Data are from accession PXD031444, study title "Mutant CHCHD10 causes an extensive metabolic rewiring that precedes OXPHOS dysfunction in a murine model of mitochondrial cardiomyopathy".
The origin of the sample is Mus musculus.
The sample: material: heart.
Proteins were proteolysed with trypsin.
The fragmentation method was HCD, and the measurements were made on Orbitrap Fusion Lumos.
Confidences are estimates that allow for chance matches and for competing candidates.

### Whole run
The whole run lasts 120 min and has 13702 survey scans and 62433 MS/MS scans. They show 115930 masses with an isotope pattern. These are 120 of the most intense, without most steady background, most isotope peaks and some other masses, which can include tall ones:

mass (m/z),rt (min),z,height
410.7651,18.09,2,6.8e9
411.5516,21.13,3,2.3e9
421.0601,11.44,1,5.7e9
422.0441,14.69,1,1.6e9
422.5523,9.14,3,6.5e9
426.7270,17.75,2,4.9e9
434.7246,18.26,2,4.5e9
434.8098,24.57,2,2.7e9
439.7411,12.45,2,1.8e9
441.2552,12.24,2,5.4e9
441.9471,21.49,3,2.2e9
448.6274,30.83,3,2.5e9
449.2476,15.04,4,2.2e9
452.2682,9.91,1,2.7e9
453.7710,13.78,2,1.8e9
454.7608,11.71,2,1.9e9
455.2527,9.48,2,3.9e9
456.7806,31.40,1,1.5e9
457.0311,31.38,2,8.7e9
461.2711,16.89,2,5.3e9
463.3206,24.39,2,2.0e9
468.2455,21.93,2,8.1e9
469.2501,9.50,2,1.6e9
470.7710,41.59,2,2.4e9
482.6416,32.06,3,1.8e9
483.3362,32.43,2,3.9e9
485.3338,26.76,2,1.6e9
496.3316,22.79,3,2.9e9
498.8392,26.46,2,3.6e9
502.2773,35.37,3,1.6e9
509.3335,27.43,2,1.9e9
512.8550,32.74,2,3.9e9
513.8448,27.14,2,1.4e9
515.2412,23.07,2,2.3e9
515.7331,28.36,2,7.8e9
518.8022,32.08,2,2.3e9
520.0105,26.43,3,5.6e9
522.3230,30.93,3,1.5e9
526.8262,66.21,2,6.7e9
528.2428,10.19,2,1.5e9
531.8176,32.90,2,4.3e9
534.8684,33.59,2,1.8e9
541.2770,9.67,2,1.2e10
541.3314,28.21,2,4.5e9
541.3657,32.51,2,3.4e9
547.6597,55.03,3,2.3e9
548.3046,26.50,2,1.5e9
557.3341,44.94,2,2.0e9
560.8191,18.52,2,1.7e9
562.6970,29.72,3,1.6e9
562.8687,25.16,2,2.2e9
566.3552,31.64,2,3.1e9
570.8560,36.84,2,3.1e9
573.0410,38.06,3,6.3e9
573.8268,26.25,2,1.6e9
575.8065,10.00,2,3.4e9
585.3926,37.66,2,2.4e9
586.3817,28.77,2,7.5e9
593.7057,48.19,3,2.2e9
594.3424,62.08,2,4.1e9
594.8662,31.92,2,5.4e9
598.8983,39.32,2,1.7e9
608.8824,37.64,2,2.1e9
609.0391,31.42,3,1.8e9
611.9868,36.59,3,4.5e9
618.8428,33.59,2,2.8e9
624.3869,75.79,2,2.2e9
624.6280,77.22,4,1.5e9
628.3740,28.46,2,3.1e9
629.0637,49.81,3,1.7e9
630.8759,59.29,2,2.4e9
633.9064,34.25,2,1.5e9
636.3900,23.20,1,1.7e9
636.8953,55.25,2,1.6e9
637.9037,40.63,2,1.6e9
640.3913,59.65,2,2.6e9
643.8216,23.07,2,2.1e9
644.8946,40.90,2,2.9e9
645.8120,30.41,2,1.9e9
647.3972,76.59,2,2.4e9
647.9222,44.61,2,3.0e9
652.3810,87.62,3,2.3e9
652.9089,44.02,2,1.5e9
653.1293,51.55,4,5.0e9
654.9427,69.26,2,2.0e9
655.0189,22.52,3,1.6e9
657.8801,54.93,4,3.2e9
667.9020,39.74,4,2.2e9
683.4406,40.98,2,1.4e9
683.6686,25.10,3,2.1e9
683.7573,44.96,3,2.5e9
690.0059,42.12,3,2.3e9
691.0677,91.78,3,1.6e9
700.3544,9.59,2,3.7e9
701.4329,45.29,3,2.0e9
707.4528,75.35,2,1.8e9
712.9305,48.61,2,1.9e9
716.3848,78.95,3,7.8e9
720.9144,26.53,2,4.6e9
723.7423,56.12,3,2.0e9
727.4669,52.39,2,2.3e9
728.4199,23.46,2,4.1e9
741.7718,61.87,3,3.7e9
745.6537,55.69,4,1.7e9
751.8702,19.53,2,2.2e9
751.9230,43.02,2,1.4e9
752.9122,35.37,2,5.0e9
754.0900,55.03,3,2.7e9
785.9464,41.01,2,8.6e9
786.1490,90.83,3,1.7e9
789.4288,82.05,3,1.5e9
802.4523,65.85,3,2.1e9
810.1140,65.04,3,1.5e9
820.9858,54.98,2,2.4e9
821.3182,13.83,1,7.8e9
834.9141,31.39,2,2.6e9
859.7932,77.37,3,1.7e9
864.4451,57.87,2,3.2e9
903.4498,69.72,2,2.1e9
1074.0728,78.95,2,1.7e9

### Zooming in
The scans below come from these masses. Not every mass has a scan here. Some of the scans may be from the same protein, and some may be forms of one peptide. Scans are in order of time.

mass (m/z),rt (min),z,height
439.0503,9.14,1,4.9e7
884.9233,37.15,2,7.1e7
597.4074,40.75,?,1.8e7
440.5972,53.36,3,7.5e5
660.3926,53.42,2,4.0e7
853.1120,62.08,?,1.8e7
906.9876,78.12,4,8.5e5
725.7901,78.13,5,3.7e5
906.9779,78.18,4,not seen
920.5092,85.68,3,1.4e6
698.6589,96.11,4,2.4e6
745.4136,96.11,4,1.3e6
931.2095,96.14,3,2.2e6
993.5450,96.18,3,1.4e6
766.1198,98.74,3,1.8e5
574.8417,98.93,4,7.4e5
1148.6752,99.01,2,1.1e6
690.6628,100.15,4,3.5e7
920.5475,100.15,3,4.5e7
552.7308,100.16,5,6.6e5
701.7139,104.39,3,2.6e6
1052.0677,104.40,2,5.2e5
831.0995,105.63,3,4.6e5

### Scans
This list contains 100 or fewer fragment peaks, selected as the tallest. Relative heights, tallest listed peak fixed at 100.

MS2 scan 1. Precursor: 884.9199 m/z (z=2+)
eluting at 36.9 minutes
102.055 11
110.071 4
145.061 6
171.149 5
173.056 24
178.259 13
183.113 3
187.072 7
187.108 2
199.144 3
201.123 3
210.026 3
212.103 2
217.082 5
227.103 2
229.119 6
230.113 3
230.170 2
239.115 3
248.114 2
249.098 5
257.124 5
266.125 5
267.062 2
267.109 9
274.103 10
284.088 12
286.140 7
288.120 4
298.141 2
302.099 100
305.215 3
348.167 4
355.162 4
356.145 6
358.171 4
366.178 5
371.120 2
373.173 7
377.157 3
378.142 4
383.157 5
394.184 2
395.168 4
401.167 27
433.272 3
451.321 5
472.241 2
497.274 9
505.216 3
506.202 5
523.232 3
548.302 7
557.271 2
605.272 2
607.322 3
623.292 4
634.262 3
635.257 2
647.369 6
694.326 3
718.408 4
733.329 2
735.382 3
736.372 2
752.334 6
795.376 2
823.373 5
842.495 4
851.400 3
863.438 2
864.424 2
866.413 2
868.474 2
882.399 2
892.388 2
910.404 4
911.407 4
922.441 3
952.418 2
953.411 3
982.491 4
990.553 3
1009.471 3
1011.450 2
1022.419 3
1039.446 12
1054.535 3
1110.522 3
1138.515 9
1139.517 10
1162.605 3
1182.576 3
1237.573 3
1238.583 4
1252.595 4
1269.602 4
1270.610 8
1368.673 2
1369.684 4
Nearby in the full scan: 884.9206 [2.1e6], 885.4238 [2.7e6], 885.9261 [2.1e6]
Putative peptide: no confident match

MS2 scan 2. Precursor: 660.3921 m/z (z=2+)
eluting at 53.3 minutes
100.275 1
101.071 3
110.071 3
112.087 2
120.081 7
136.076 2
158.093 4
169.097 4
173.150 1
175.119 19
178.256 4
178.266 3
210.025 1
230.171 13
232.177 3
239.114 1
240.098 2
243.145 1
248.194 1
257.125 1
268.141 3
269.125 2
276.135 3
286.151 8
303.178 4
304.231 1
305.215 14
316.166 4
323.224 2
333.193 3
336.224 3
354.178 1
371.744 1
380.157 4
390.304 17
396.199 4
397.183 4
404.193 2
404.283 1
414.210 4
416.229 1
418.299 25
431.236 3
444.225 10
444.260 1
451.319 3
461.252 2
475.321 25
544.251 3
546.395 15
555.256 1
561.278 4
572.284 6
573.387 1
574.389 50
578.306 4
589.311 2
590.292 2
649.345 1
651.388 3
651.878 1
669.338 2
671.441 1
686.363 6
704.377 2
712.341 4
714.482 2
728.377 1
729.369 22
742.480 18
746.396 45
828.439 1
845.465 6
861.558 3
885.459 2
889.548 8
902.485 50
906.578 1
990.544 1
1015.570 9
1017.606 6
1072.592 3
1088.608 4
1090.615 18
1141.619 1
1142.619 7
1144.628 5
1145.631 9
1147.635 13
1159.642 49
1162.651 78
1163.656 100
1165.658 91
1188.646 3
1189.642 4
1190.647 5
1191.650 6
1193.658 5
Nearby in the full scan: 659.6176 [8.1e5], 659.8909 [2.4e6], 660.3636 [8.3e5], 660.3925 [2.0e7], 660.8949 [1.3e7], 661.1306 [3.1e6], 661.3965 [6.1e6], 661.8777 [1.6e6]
Putative peptide: [TMTpro]-IGVPAFQQR - 99%
Peak annotations:
101.071,immonium Q
112.087,immonium R-NH3
120.081,immonium F
158.093,y1-NH3
175.119,y1
286.151,y2-NH3
303.178,y2
305.215,intact tag
316.166,internal-PAF
390.304,a1
404.193,internal-FQQ
414.210,y3-NH3
418.299,b1
431.236,y3
444.225,internal-PAFQ
475.321,b2
546.395,a3
561.278,y4-NH3
572.284,internal-PAFQQ
574.389,b3
578.306,y4
649.345,y5
651.388,prec-H2O++
651.878,prec-NH3++
671.441,b4
714.482,a5
729.369,y6-NH3
742.480,b5
746.396,y6
828.439,y7-NH3
845.465,y7
861.558,a6
885.459,y8-NH3
889.548,b6
902.485,y8
1017.606,b7

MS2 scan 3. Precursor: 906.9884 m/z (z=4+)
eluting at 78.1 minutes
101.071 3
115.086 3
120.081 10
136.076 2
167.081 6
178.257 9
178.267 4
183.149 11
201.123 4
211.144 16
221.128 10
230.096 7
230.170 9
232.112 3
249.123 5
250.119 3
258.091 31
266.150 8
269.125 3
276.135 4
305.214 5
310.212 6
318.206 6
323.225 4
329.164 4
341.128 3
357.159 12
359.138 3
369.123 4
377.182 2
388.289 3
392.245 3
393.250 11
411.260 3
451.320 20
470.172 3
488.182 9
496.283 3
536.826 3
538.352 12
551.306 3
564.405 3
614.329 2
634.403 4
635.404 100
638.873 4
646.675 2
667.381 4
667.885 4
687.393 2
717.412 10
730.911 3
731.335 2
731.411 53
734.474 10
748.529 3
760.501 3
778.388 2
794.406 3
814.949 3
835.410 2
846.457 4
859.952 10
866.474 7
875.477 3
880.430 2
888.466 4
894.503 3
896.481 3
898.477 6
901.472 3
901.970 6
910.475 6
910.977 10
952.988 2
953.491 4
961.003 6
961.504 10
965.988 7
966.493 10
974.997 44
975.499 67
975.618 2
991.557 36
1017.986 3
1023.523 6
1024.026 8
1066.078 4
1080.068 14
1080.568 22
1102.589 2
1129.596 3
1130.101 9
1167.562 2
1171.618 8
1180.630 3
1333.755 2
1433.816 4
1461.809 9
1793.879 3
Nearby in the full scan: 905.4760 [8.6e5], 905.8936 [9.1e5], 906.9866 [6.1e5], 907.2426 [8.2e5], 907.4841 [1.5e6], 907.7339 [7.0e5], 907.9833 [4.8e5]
Putative peptide: [TMTpro]-SVLRPSQFGGQPC[Carbamidomethyl]TEPLVTFQPC[Carbamidomethyl]VPSK[TMTpro] - 99%
Peak annotations:
101.071,immonium Q
120.081,immonium F
183.149,internal-PL-CO
201.123,internal-VT
211.144,internal-PL
221.128,internal-TF-CO
230.096,internal-PC[Carbamidomethyl]-CO
249.123,internal-TF
258.091,internal-PC[Carbamidomethyl]
276.135,internal-QF
305.214,intact tag
310.212,internal-PLV
318.206,y3++
341.128,internal-PC[Carbamidomethyl]T-H2O
357.159,internal-PC[Carbamidomethyl]V
359.138,internal-PC[Carbamidomethyl]T
377.182,internal-TFQ
392.245,b1
411.260,internal-PLVT
451.320,y1
488.182,internal-PC[Carbamidomethyl]TE
496.283,y6++
536.826,b7++
538.352,y2
551.306,y7-H2O++
635.404,y3
638.873,b9++
667.381,b10++
667.885,b10++ 13C
731.411,b11++
734.474,y4
760.501,b4
859.952,b13++
894.503,y5
901.472,b14-H2O++
901.970,b14-NH3++
910.475,b14++
910.977,b14++ 13C
965.988,b15-H2O++
966.493,b15-NH3++
974.997,b15++
975.499,b15++ 13C
991.557,y6
1023.523,b16++
1024.026,b16++ 13C
1080.068,b17++
1080.568,b17++ 13C
1102.589,y7-NH3
1129.596,b18++
1171.618,b19-NH3++
1333.755,b10
1433.816,a11
1461.809,b11

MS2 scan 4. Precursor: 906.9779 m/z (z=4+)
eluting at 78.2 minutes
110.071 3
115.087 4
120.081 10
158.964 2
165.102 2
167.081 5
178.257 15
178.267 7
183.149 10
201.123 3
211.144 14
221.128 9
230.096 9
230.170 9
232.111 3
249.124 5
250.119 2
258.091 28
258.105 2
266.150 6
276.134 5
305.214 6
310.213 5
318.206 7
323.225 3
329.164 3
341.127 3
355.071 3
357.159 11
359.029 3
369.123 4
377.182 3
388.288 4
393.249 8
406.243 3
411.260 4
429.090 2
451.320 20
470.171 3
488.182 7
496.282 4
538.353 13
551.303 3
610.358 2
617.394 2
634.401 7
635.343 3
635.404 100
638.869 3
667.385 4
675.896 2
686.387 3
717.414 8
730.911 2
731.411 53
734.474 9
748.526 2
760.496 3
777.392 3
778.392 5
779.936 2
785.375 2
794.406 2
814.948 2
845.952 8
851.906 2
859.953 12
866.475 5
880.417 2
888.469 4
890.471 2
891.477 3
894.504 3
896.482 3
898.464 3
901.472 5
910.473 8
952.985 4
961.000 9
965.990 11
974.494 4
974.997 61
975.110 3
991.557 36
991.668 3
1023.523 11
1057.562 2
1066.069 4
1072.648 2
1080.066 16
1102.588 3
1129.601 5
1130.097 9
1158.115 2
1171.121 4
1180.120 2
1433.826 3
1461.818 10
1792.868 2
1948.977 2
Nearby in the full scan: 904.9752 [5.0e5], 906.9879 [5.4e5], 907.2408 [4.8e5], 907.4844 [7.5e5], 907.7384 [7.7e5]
The same precursor as scan 3 and at about the same time. Recurring here: that scan's y1, y2, y3, y3++, y4, y5, y6 and y6++.
Putative peptide: [TMTpro]-SVLRPSQFGGQPC[Carbamidomethyl]TEPLVTFQPC[Carbamidomethyl]VPSK[TMTpro] - 90%
Peak annotations:
120.081,immonium F
183.149,internal-PL-CO
201.123,internal-VT
211.144,internal-PL
221.128,internal-TF-CO
230.096,internal-PC[Carbamidomethyl]-CO
249.124,internal-TF
258.091,internal-PC[Carbamidomethyl]
276.134,internal-QF
305.214,intact tag
310.213,internal-PLV
318.206,y3++
357.159,internal-PC[Carbamidomethyl]V
377.182,internal-TFQ
411.260,internal-PLVT
451.320,y1
488.182,internal-PC[Carbamidomethyl]TE
496.282,y6++
538.353,y2
551.303,y7-H2O++
610.358,b8++
617.394,y3-H2O
635.404,y3
638.869,b9++
667.385,b10++
686.387,internal-PLVTFQ
731.411,b11++
734.474,y4
760.496,b4
779.936,b12++
859.953,b13++
894.504,y5
901.472,b14-H2O++
910.473,b14++
965.990,b15-H2O++
974.997,b15++
991.557,y6
1023.523,b16++
1072.648,b7
1080.066,b17++
1102.588,y7-NH3
1129.601,b18++
1130.097,b18++ 13C
1171.121,b19-H2O++
1180.120,b19++
1433.826,a11
1461.818,b11
1948.977,b15

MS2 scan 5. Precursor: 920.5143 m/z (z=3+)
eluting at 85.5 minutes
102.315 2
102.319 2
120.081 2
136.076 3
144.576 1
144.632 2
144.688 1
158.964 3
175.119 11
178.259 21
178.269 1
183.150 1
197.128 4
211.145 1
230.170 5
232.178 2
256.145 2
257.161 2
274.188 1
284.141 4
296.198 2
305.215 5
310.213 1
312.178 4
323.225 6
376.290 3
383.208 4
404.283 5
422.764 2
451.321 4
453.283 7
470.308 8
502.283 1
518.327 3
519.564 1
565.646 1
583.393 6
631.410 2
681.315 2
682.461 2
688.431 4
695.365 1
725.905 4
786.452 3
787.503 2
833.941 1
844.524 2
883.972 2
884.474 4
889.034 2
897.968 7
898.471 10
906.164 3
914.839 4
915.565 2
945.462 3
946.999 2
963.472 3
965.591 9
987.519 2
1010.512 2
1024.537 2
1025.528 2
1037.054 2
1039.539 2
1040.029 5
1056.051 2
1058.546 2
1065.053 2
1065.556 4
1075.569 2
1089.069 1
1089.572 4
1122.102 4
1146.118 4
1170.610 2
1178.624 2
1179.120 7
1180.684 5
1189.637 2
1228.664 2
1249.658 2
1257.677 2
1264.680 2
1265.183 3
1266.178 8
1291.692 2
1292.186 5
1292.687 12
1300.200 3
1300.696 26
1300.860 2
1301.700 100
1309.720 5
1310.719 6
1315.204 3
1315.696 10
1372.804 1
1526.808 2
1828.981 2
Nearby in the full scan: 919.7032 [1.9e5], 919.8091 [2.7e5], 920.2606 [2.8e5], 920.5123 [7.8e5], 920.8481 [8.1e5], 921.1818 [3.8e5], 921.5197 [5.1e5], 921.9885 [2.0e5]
Putative peptide: [TMTpro]-VNLGVGAYRTDESQPWVLPVVR - 99%
Peak annotations:
136.076,immonium Y
175.119,y1
257.161,y2-NH3
274.188,y2
296.198,internal-PVV
305.215,intact tag
310.213,internal-VLP
376.290,a1
383.208,internal-PWV
404.283,b1
453.283,y4-NH3
470.308,y4
518.327,b2
583.393,y5
631.410,b3
682.461,y6
688.431,b4
725.905,b11++
787.503,b5
833.941,b13++
844.524,b6
897.968,b14++
898.471,b14++ 13C
914.839,prec-NH3+++
915.565,b7
965.591,y8
1039.539,b16++
1056.051,y19-H2O++
1065.053,y19++
1065.556,y19++ 13C
1089.069,b17++
1178.624,y21++
1180.684,y10
1309.720,y11
1310.719,y11 13C

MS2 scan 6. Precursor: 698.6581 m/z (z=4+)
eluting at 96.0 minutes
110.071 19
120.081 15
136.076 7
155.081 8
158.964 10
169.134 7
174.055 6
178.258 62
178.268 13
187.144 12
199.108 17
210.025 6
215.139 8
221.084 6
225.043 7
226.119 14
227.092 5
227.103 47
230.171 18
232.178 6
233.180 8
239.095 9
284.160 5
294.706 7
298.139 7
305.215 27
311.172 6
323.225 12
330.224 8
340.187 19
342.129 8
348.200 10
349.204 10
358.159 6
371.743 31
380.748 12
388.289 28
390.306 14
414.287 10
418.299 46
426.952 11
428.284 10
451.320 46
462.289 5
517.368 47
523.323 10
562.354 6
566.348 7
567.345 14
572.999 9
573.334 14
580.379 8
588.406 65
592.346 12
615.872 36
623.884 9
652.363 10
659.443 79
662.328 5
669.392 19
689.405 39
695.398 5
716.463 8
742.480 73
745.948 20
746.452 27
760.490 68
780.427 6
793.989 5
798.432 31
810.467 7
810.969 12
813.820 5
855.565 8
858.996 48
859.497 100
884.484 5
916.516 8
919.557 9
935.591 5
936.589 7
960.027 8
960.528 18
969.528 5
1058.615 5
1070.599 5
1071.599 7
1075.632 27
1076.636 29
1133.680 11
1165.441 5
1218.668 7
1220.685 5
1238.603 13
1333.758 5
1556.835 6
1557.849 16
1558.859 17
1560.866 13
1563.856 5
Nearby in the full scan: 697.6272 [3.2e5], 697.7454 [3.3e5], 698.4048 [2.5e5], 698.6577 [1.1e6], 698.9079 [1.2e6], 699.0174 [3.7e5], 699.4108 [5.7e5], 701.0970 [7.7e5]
Putative peptide: [TMTpro]-IVAATLSDPELFK[TMTpro]EW[Dioxidation]K[TMTpro] - 90%
Peak annotations:
120.081,immonium F
187.144,internal-TL-CO
199.108,internal-PE-CO
215.139,internal-TL
227.103,internal-PE
305.215,intact tag
340.187,internal-PEL
342.129,internal-DPE
390.306,a1
418.299,b1
451.320,y1
517.368,b2
562.354,internal-K[TMTpro]E
572.999,y8+++
573.334,y8+++ 13C
580.379,internal-FK[TMTpro]
588.406,b3
615.872,y4++
652.363,y2-NH3
659.443,b4
669.392,y2
689.405,y5++
742.480,b5-H2O
745.948,y6++
746.452,y6++ 13C
760.490,b5
780.427,y3-H2O
798.432,y3
810.467,y7++
810.969,y7++ 13C
855.565,b6-H2O
858.996,y8++
916.516,y9++
919.557,internal-PELFK[TMTpro]
960.027,y10++
960.528,y10++ 13C
1075.632,b8
1076.636,b8 13C

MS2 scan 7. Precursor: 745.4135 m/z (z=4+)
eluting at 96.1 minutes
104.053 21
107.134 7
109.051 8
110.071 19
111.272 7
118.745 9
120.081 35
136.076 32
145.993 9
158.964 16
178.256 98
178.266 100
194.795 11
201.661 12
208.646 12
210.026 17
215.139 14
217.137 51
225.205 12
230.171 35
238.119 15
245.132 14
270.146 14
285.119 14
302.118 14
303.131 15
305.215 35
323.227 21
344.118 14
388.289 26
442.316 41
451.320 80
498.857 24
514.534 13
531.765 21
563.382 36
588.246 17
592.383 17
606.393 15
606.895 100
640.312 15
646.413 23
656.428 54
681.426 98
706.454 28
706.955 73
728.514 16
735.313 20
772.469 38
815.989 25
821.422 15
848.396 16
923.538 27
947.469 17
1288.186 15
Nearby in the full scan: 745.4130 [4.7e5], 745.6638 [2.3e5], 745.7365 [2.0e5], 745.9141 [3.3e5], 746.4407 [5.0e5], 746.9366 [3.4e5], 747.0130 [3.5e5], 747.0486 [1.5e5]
Putative peptide: MLGGNDFLVSVTNSMTVSELK[TMTpro]K[TMTpro] - 99%
Peak annotations:
104.053,immonium M
120.081,immonium F
217.137,a2
245.132,b2
285.119,internal-TNS-H2O
303.131,internal-TNS
305.215,intact tag
344.118,internal-GGND
442.316,y2++
451.320,y1
498.857,y3++
563.382,y4++
588.246,b6
606.895,y5++
656.428,y6++
706.955,y7++
735.313,b7
772.469,y8++
815.989,y9++
848.396,b8
923.538,y11++
947.469,b9

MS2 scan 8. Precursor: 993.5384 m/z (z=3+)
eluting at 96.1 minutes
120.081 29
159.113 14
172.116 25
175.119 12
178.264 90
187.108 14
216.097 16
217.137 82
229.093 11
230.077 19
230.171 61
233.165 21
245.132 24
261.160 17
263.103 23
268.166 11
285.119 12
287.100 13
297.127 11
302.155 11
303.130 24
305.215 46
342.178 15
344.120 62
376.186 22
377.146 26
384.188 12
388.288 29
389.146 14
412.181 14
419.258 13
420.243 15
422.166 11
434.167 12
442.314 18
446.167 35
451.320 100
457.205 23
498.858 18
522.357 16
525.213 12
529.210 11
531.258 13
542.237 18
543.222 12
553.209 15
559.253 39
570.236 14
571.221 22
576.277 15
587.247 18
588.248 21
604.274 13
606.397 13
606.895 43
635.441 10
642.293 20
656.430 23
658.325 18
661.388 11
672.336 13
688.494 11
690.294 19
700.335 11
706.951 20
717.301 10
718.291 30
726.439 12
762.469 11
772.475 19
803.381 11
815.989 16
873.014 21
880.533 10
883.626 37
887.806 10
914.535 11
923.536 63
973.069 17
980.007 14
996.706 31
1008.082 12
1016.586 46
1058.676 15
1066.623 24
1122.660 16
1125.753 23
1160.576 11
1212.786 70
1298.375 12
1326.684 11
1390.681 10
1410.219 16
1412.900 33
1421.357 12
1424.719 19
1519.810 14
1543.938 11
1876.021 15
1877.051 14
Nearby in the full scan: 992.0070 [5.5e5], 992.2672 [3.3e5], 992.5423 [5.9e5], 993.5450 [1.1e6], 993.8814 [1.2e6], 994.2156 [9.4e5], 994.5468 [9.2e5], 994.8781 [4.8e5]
Same neutral mass as scan 7, in a different charge state and at about the same time. Recurring here: scan 7's y2++, y3++, y5++, y6++, y7++, y8++, y9++ and y11++.
Putative peptide: MLGGNDFLVSVTNSMTVSELK[TMTpro]K[TMTpro] - 90%
Peak annotations:
120.081,immonium F
159.113,internal-VS-CO
187.108,internal-VS
216.097,internal-TN
217.137,a2
229.093,internal-GGN
230.077,internal-ND
233.165,internal-FL-CO
245.132,b2
261.160,internal-FL
263.103,internal-DF
285.119,internal-TNS-H2O
287.100,internal-GND
302.155,b3
303.130,internal-TNS
305.215,intact tag
342.178,internal-LGGN
344.120,internal-GGND
376.186,internal-DFL
377.146,internal-NDF
434.167,internal-GNDF
442.314,y2++
451.320,y1
498.858,y3++
570.236,b6-H2O
571.221,b6-NH3
588.248,b6
606.895,y5++
656.430,y6++
706.951,y7++
717.301,b7-H2O
718.291,b7-NH3
762.469,internal-SELK[TMTpro]
772.475,y8++
815.989,y9++
873.014,y10++
883.626,y2
914.535,y11-H2O++
923.536,y11++
973.069,y12++
996.706,y3
1008.082,y13-NH3++
1016.586,y13++
1122.660,y15++
1125.753,y4
1212.786,y5
1412.900,y7
1543.938,y8

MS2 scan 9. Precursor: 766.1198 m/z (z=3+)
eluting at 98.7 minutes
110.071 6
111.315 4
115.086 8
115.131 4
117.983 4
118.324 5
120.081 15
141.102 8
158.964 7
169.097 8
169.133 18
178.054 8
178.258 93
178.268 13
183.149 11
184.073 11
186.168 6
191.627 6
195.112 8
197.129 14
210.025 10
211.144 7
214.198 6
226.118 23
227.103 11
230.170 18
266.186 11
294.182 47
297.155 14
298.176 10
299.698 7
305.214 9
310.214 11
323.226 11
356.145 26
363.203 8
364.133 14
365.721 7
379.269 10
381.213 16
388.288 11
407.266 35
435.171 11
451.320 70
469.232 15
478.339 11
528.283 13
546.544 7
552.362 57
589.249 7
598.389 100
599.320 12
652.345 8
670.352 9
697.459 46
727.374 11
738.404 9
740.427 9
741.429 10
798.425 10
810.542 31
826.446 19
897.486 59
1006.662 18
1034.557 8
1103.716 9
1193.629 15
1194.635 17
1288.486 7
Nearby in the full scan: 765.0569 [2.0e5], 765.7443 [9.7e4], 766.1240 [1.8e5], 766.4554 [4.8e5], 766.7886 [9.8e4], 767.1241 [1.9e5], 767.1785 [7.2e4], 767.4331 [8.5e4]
Putative peptide: APPSVFAQVPQAPPVLVFK[TMTpro] - 99%
Peak annotations:
120.081,immonium F
141.102,a2
169.097,b2
169.133,internal-VP-CO
195.112,internal-PP
197.129,internal-VP
226.118,internal-PQ
294.182,internal-PPV
297.155,internal-PQA
299.698,y2++
305.214,intact tag
310.214,internal-PVL
381.213,internal-PPSV
407.266,internal-PPVL
451.320,y1
528.283,internal-PPSVF
552.362,y7++
598.389,y2
599.320,b6
652.345,b7-H2O
670.352,b7
697.459,y3
810.542,y4
897.486,b9
1006.662,y6
1103.716,y7
1193.629,b12
1194.635,b12 13C

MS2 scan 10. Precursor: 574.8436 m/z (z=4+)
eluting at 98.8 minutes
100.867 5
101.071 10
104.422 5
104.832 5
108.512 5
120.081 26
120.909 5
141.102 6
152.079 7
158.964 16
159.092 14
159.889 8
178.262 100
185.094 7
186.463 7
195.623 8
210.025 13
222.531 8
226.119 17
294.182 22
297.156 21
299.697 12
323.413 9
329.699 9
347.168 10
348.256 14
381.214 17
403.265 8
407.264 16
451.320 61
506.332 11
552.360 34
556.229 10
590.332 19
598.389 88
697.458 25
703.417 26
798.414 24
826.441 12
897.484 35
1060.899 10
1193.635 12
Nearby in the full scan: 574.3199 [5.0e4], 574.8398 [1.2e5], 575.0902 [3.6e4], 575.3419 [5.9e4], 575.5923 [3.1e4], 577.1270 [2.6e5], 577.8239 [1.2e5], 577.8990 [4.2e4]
The same neutral mass as scan 9, at another charge and at about the same time. Shared peaks include that scan's b9, b12, y1, y2, y2++, y3 and y7++.
Putative peptide: APPSVFAQVPQAPPVLVFK[TMTpro] - 90%
Peak annotations:
101.071,immonium Q
120.081,immonium F
141.102,a2
185.094,internal-PS
226.119,internal-PQ
294.182,internal-PPV
297.156,internal-PQA
299.697,y2++
381.214,internal-PPSV
407.264,internal-PPVL
451.320,y1
506.332,internal-PPVLV
552.360,y7++
590.332,internal-PQAPPV
598.389,y2
697.458,y3
798.414,b8
897.484,b9
1193.635,b12

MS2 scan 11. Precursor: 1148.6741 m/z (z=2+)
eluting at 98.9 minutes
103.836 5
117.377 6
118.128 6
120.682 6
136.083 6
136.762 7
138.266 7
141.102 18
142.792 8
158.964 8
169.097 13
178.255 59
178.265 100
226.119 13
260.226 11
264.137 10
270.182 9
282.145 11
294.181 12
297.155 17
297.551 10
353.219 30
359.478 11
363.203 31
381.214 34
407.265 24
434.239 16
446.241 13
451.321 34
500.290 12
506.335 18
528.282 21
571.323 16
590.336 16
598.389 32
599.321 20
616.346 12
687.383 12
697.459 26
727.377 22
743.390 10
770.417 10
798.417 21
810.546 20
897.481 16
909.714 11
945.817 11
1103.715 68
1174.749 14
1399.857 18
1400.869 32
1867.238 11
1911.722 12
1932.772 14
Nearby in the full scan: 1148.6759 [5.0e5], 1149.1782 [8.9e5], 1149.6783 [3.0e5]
The same neutral mass as scan 9, in a different charge state and at about the same time. Shared peaks include scan 9's b2, b6, b9, y1, y2, y3, y4 and y7.
Putative peptide: APPSVFAQVPQAPPVLVFK[TMTpro] - 99%
Peak annotations:
141.102,a2
169.097,b2
282.145,internal-PPS
294.181,internal-PPV
297.155,internal-PQA
381.214,internal-PPSV
407.265,internal-PPVL
434.239,b5-H2O
446.241,internal-VFAQ
451.321,y1
506.335,internal-PPVLV
528.282,internal-PPSVF
571.323,a6
598.389,y2
599.321,b6
697.459,y3
770.417,a8
798.417,b8
810.546,y4
897.481,b9
1103.715,y7
1174.749,y8
1399.857,y10

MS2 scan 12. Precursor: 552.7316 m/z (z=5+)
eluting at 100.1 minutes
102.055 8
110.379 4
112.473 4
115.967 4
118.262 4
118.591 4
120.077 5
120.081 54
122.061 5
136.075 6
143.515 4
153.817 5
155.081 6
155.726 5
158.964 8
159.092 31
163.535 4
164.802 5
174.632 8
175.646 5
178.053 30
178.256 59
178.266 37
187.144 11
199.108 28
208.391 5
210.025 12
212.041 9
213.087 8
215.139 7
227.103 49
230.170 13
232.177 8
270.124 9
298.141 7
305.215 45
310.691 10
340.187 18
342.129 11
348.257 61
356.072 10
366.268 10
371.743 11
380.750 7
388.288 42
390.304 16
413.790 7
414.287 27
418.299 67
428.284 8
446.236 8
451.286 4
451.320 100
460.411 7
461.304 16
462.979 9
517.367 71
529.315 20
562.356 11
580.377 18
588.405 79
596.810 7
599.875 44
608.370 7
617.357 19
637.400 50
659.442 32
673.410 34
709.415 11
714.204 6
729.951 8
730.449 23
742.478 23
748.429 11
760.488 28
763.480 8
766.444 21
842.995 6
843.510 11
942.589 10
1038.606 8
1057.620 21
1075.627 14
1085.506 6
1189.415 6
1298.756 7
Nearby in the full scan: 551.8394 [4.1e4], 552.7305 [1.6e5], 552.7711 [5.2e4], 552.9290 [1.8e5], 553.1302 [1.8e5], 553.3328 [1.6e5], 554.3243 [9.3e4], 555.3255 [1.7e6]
Against scan 6, this peptide measures about 31.98 Da lighter. Shared peaks include scan 6's b1, b2, b3, b4, b5, b8 and y1. Moved by the same mass, divided by the ion's charge: scan 6's y2 to 637.400, y3 to 766.444, y4++ to 599.875, y5++ to 673.410, y6++ to 729.951.
Putative peptide: [TMTpro]-IVAATLSDPELFK[TMTpro]EWK[TMTpro] - 99%
Peak annotations:
102.055,immonium E
120.081,immonium F
159.092,immonium W
187.144,internal-TL-CO
199.108,internal-PE-CO
213.087,internal-DP
215.139,internal-TL
227.103,internal-PE
305.215,intact tag
310.691,y2-NH3++
340.187,internal-PEL
342.129,internal-DPE
390.304,a1
418.299,b1
451.320,y1
517.367,b2
562.356,internal-K[TMTpro]E
580.377,internal-FK[TMTpro]
588.405,b3
599.875,y4++
637.400,y2
659.442,b4
673.410,y5++
729.951,y6++
742.478,b5-H2O
748.429,y14+++
760.488,b5
766.444,y3
842.995,y8++
942.589,b7-H2O
1057.620,b8-H2O
1075.627,b8

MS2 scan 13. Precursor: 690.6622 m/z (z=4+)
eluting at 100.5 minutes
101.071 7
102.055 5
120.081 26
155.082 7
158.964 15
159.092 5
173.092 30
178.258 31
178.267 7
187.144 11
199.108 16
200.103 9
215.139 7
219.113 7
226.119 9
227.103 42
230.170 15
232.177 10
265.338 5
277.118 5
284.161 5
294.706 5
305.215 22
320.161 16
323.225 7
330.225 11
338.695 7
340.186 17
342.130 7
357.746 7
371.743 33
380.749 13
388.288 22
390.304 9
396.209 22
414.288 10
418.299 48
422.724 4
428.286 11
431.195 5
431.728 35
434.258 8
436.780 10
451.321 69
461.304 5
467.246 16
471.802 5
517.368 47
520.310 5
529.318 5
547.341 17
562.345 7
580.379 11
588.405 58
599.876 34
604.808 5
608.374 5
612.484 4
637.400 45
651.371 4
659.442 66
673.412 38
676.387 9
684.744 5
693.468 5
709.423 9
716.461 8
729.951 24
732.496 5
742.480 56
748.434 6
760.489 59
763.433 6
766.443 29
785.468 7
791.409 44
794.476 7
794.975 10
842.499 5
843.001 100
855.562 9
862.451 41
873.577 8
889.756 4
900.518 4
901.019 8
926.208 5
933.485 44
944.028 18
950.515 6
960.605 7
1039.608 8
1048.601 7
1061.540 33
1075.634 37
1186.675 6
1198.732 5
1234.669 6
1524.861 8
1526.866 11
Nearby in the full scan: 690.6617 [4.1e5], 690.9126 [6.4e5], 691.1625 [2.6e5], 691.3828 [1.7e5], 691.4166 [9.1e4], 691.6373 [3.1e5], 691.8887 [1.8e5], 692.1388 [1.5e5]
Same neutral mass as scan 12, at another charge and at about the same time. Recurring here: that scan's b8, y1, y2, y3, y4++, y5++, y6++ and y8++.
Putative peptide: [TMTpro]-IVAATLSDPELFK[TMTpro]EWK[TMTpro] - 99%
Peak annotations:
102.055,immonium E
120.081,immonium F
155.082,internal-AT-H2O
159.092,immonium W
173.092,internal-AT
187.144,internal-TL-CO
199.108,internal-PE-CO
215.139,internal-TL
227.103,internal-PE
305.215,intact tag
340.186,internal-PEL
342.130,internal-DPE
390.304,a1
418.299,b1
451.321,y1
517.368,b2
580.379,internal-FK[TMTpro]
588.405,b3
599.876,y4++
637.400,y2
659.442,b4
673.412,y5++
693.468,internal-LFK[TMTpro]
709.423,internal-FK[TMTpro]E
729.951,y6++
732.496,a5
742.480,b5-H2O
748.434,y3-H2O
760.489,b5
766.443,y3
785.468,y7-H2O++
794.476,y7++
794.975,y7++ 13C
843.001,y8++
855.562,b6-H2O
873.577,b6
900.518,y9++
901.019,y9++ 13C
944.028,y10++
960.605,b7
1048.601,internal-PELFK[TMTpro]E
1075.634,b8

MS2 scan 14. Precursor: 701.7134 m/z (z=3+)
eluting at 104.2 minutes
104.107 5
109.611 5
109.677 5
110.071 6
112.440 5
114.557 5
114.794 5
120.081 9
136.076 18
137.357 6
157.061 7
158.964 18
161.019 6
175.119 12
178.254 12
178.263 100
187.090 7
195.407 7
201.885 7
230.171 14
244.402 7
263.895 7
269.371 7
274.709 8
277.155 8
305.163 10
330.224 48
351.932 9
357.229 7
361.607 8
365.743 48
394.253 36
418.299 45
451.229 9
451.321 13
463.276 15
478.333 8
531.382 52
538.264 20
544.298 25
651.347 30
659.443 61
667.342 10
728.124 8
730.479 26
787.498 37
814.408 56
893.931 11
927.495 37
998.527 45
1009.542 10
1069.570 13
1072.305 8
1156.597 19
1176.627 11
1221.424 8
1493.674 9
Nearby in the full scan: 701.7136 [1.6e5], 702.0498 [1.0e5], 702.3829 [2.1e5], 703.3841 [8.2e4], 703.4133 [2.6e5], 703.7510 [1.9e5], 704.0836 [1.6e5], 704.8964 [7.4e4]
Putative peptide: [TMTpro]-IIQAGC[Carbamidomethyl]SAAIYLSERF - 99%
Peak annotations:
120.081,immonium F
136.076,immonium Y
277.155,internal-IY
305.163,y2-NH3
418.299,b1
451.229,y3
531.382,b2
538.264,y4
651.347,y5
659.443,b3
730.479,b4
787.498,b5
814.408,y6
927.495,y7
998.527,y8
1069.570,y9
1156.597,y10
1176.627,b9

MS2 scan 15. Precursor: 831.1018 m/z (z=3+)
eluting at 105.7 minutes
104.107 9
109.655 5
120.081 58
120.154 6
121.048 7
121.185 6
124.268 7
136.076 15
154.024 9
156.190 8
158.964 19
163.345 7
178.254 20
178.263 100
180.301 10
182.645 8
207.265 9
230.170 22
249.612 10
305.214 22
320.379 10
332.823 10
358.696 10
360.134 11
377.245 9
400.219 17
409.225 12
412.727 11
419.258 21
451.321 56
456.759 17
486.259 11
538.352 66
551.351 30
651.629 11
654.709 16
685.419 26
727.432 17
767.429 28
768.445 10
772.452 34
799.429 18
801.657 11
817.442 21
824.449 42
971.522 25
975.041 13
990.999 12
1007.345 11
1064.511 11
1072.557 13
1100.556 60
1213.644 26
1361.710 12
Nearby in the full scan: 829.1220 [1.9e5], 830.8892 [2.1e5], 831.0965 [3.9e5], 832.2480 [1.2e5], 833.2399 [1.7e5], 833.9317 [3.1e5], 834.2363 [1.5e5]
Putative peptide: [TMTpro]-FVSEGFELFC[Carbamidomethyl]AQSFSK[TMTpro] - 99%
Peak annotations:
120.081,immonium F
305.214,intact tag
360.134,internal-C[Carbamidomethyl]AQ
451.321,y1
538.352,y2
551.351,b2
685.419,y3
767.429,b4
772.452,y4
824.449,b5
971.522,b6
1072.557,a7
1100.556,b7
1213.644,b8

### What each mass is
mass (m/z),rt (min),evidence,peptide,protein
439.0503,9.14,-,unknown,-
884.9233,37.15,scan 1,unknown,-
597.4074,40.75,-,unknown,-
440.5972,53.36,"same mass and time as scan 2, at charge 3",[TMTpro]-IGVPAFQQR,Isg15
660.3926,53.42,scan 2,[TMTpro]-IGVPAFQQR,Isg15
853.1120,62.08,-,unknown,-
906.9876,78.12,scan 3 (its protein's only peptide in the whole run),[TMTpro]-SVLRPSQFGGQPC[Carbamidomethyl]TEPLVTFQPC[Carbamidomethyl]VPSK[TMTpro],C6 (rests on one peptide)
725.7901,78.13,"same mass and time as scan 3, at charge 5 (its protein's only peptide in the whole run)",[TMTpro]-SVLRPSQFGGQPC[Carbamidomethyl]TEPLVTFQPC[Carbamidomethyl]VPSK[TMTpro],C6 (rests on one peptide)
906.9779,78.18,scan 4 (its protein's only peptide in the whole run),[TMTpro]-SVLRPSQFGGQPC[Carbamidomethyl]TEPLVTFQPC[Carbamidomethyl]VPSK[TMTpro],C6 (rests on one peptide)
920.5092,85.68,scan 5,[TMTpro]-VNLGVGAYRTDESQPWVLPVVR,Got1
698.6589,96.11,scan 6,[TMTpro]-IVAATLSDPELFK[TMTpro]EW[Dioxidation]K[TMTpro],Got1
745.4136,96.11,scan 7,MLGGNDFLVSVTNSMTVSELK[TMTpro]K[TMTpro],Isg15
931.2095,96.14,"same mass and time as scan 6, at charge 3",[TMTpro]-IVAATLSDPELFK[TMTpro]EW[Dioxidation]K[TMTpro],Got1
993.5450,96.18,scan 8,MLGGNDFLVSVTNSMTVSELK[TMTpro]K[TMTpro],Isg15
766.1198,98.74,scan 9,APPSVFAQVPQAPPVLVFK[TMTpro],Got1
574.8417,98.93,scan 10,APPSVFAQVPQAPPVLVFK[TMTpro],Got1
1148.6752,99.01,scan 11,APPSVFAQVPQAPPVLVFK[TMTpro],Got1
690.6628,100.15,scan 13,[TMTpro]-IVAATLSDPELFK[TMTpro]EWK[TMTpro],Got1
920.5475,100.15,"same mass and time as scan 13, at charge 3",[TMTpro]-IVAATLSDPELFK[TMTpro]EWK[TMTpro],Got1
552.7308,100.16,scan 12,[TMTpro]-IVAATLSDPELFK[TMTpro]EWK[TMTpro],Got1
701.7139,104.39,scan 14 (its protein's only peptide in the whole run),[TMTpro]-IIQAGC[Carbamidomethyl]SAAIYLSERF,Coq7 (rests on one peptide)
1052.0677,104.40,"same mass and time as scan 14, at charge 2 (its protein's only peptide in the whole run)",[TMTpro]-IIQAGC[Carbamidomethyl]SAAIYLSERF,Coq7 (rests on one peptide)
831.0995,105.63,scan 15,[TMTpro]-FVSEGFELFC[Carbamidomethyl]AQSFSK[TMTpro],Got1

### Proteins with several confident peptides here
- Scans 2, 7 and 8: 2 peptides of Ubiquitin-like protein ISG15 (Isg15, Q64339). These scans cover residues 9-30 and 36-44 of its 161 residues.
- Scans 5, 6, 9, 10, 11, 12, 13 and 15: 4 peptides of Aspartate aminotransferase, cytoplasmic (Got1, P05201). These scans cover residues 2-20, 34-55, 244-259 and 306-321 of its 413 residues.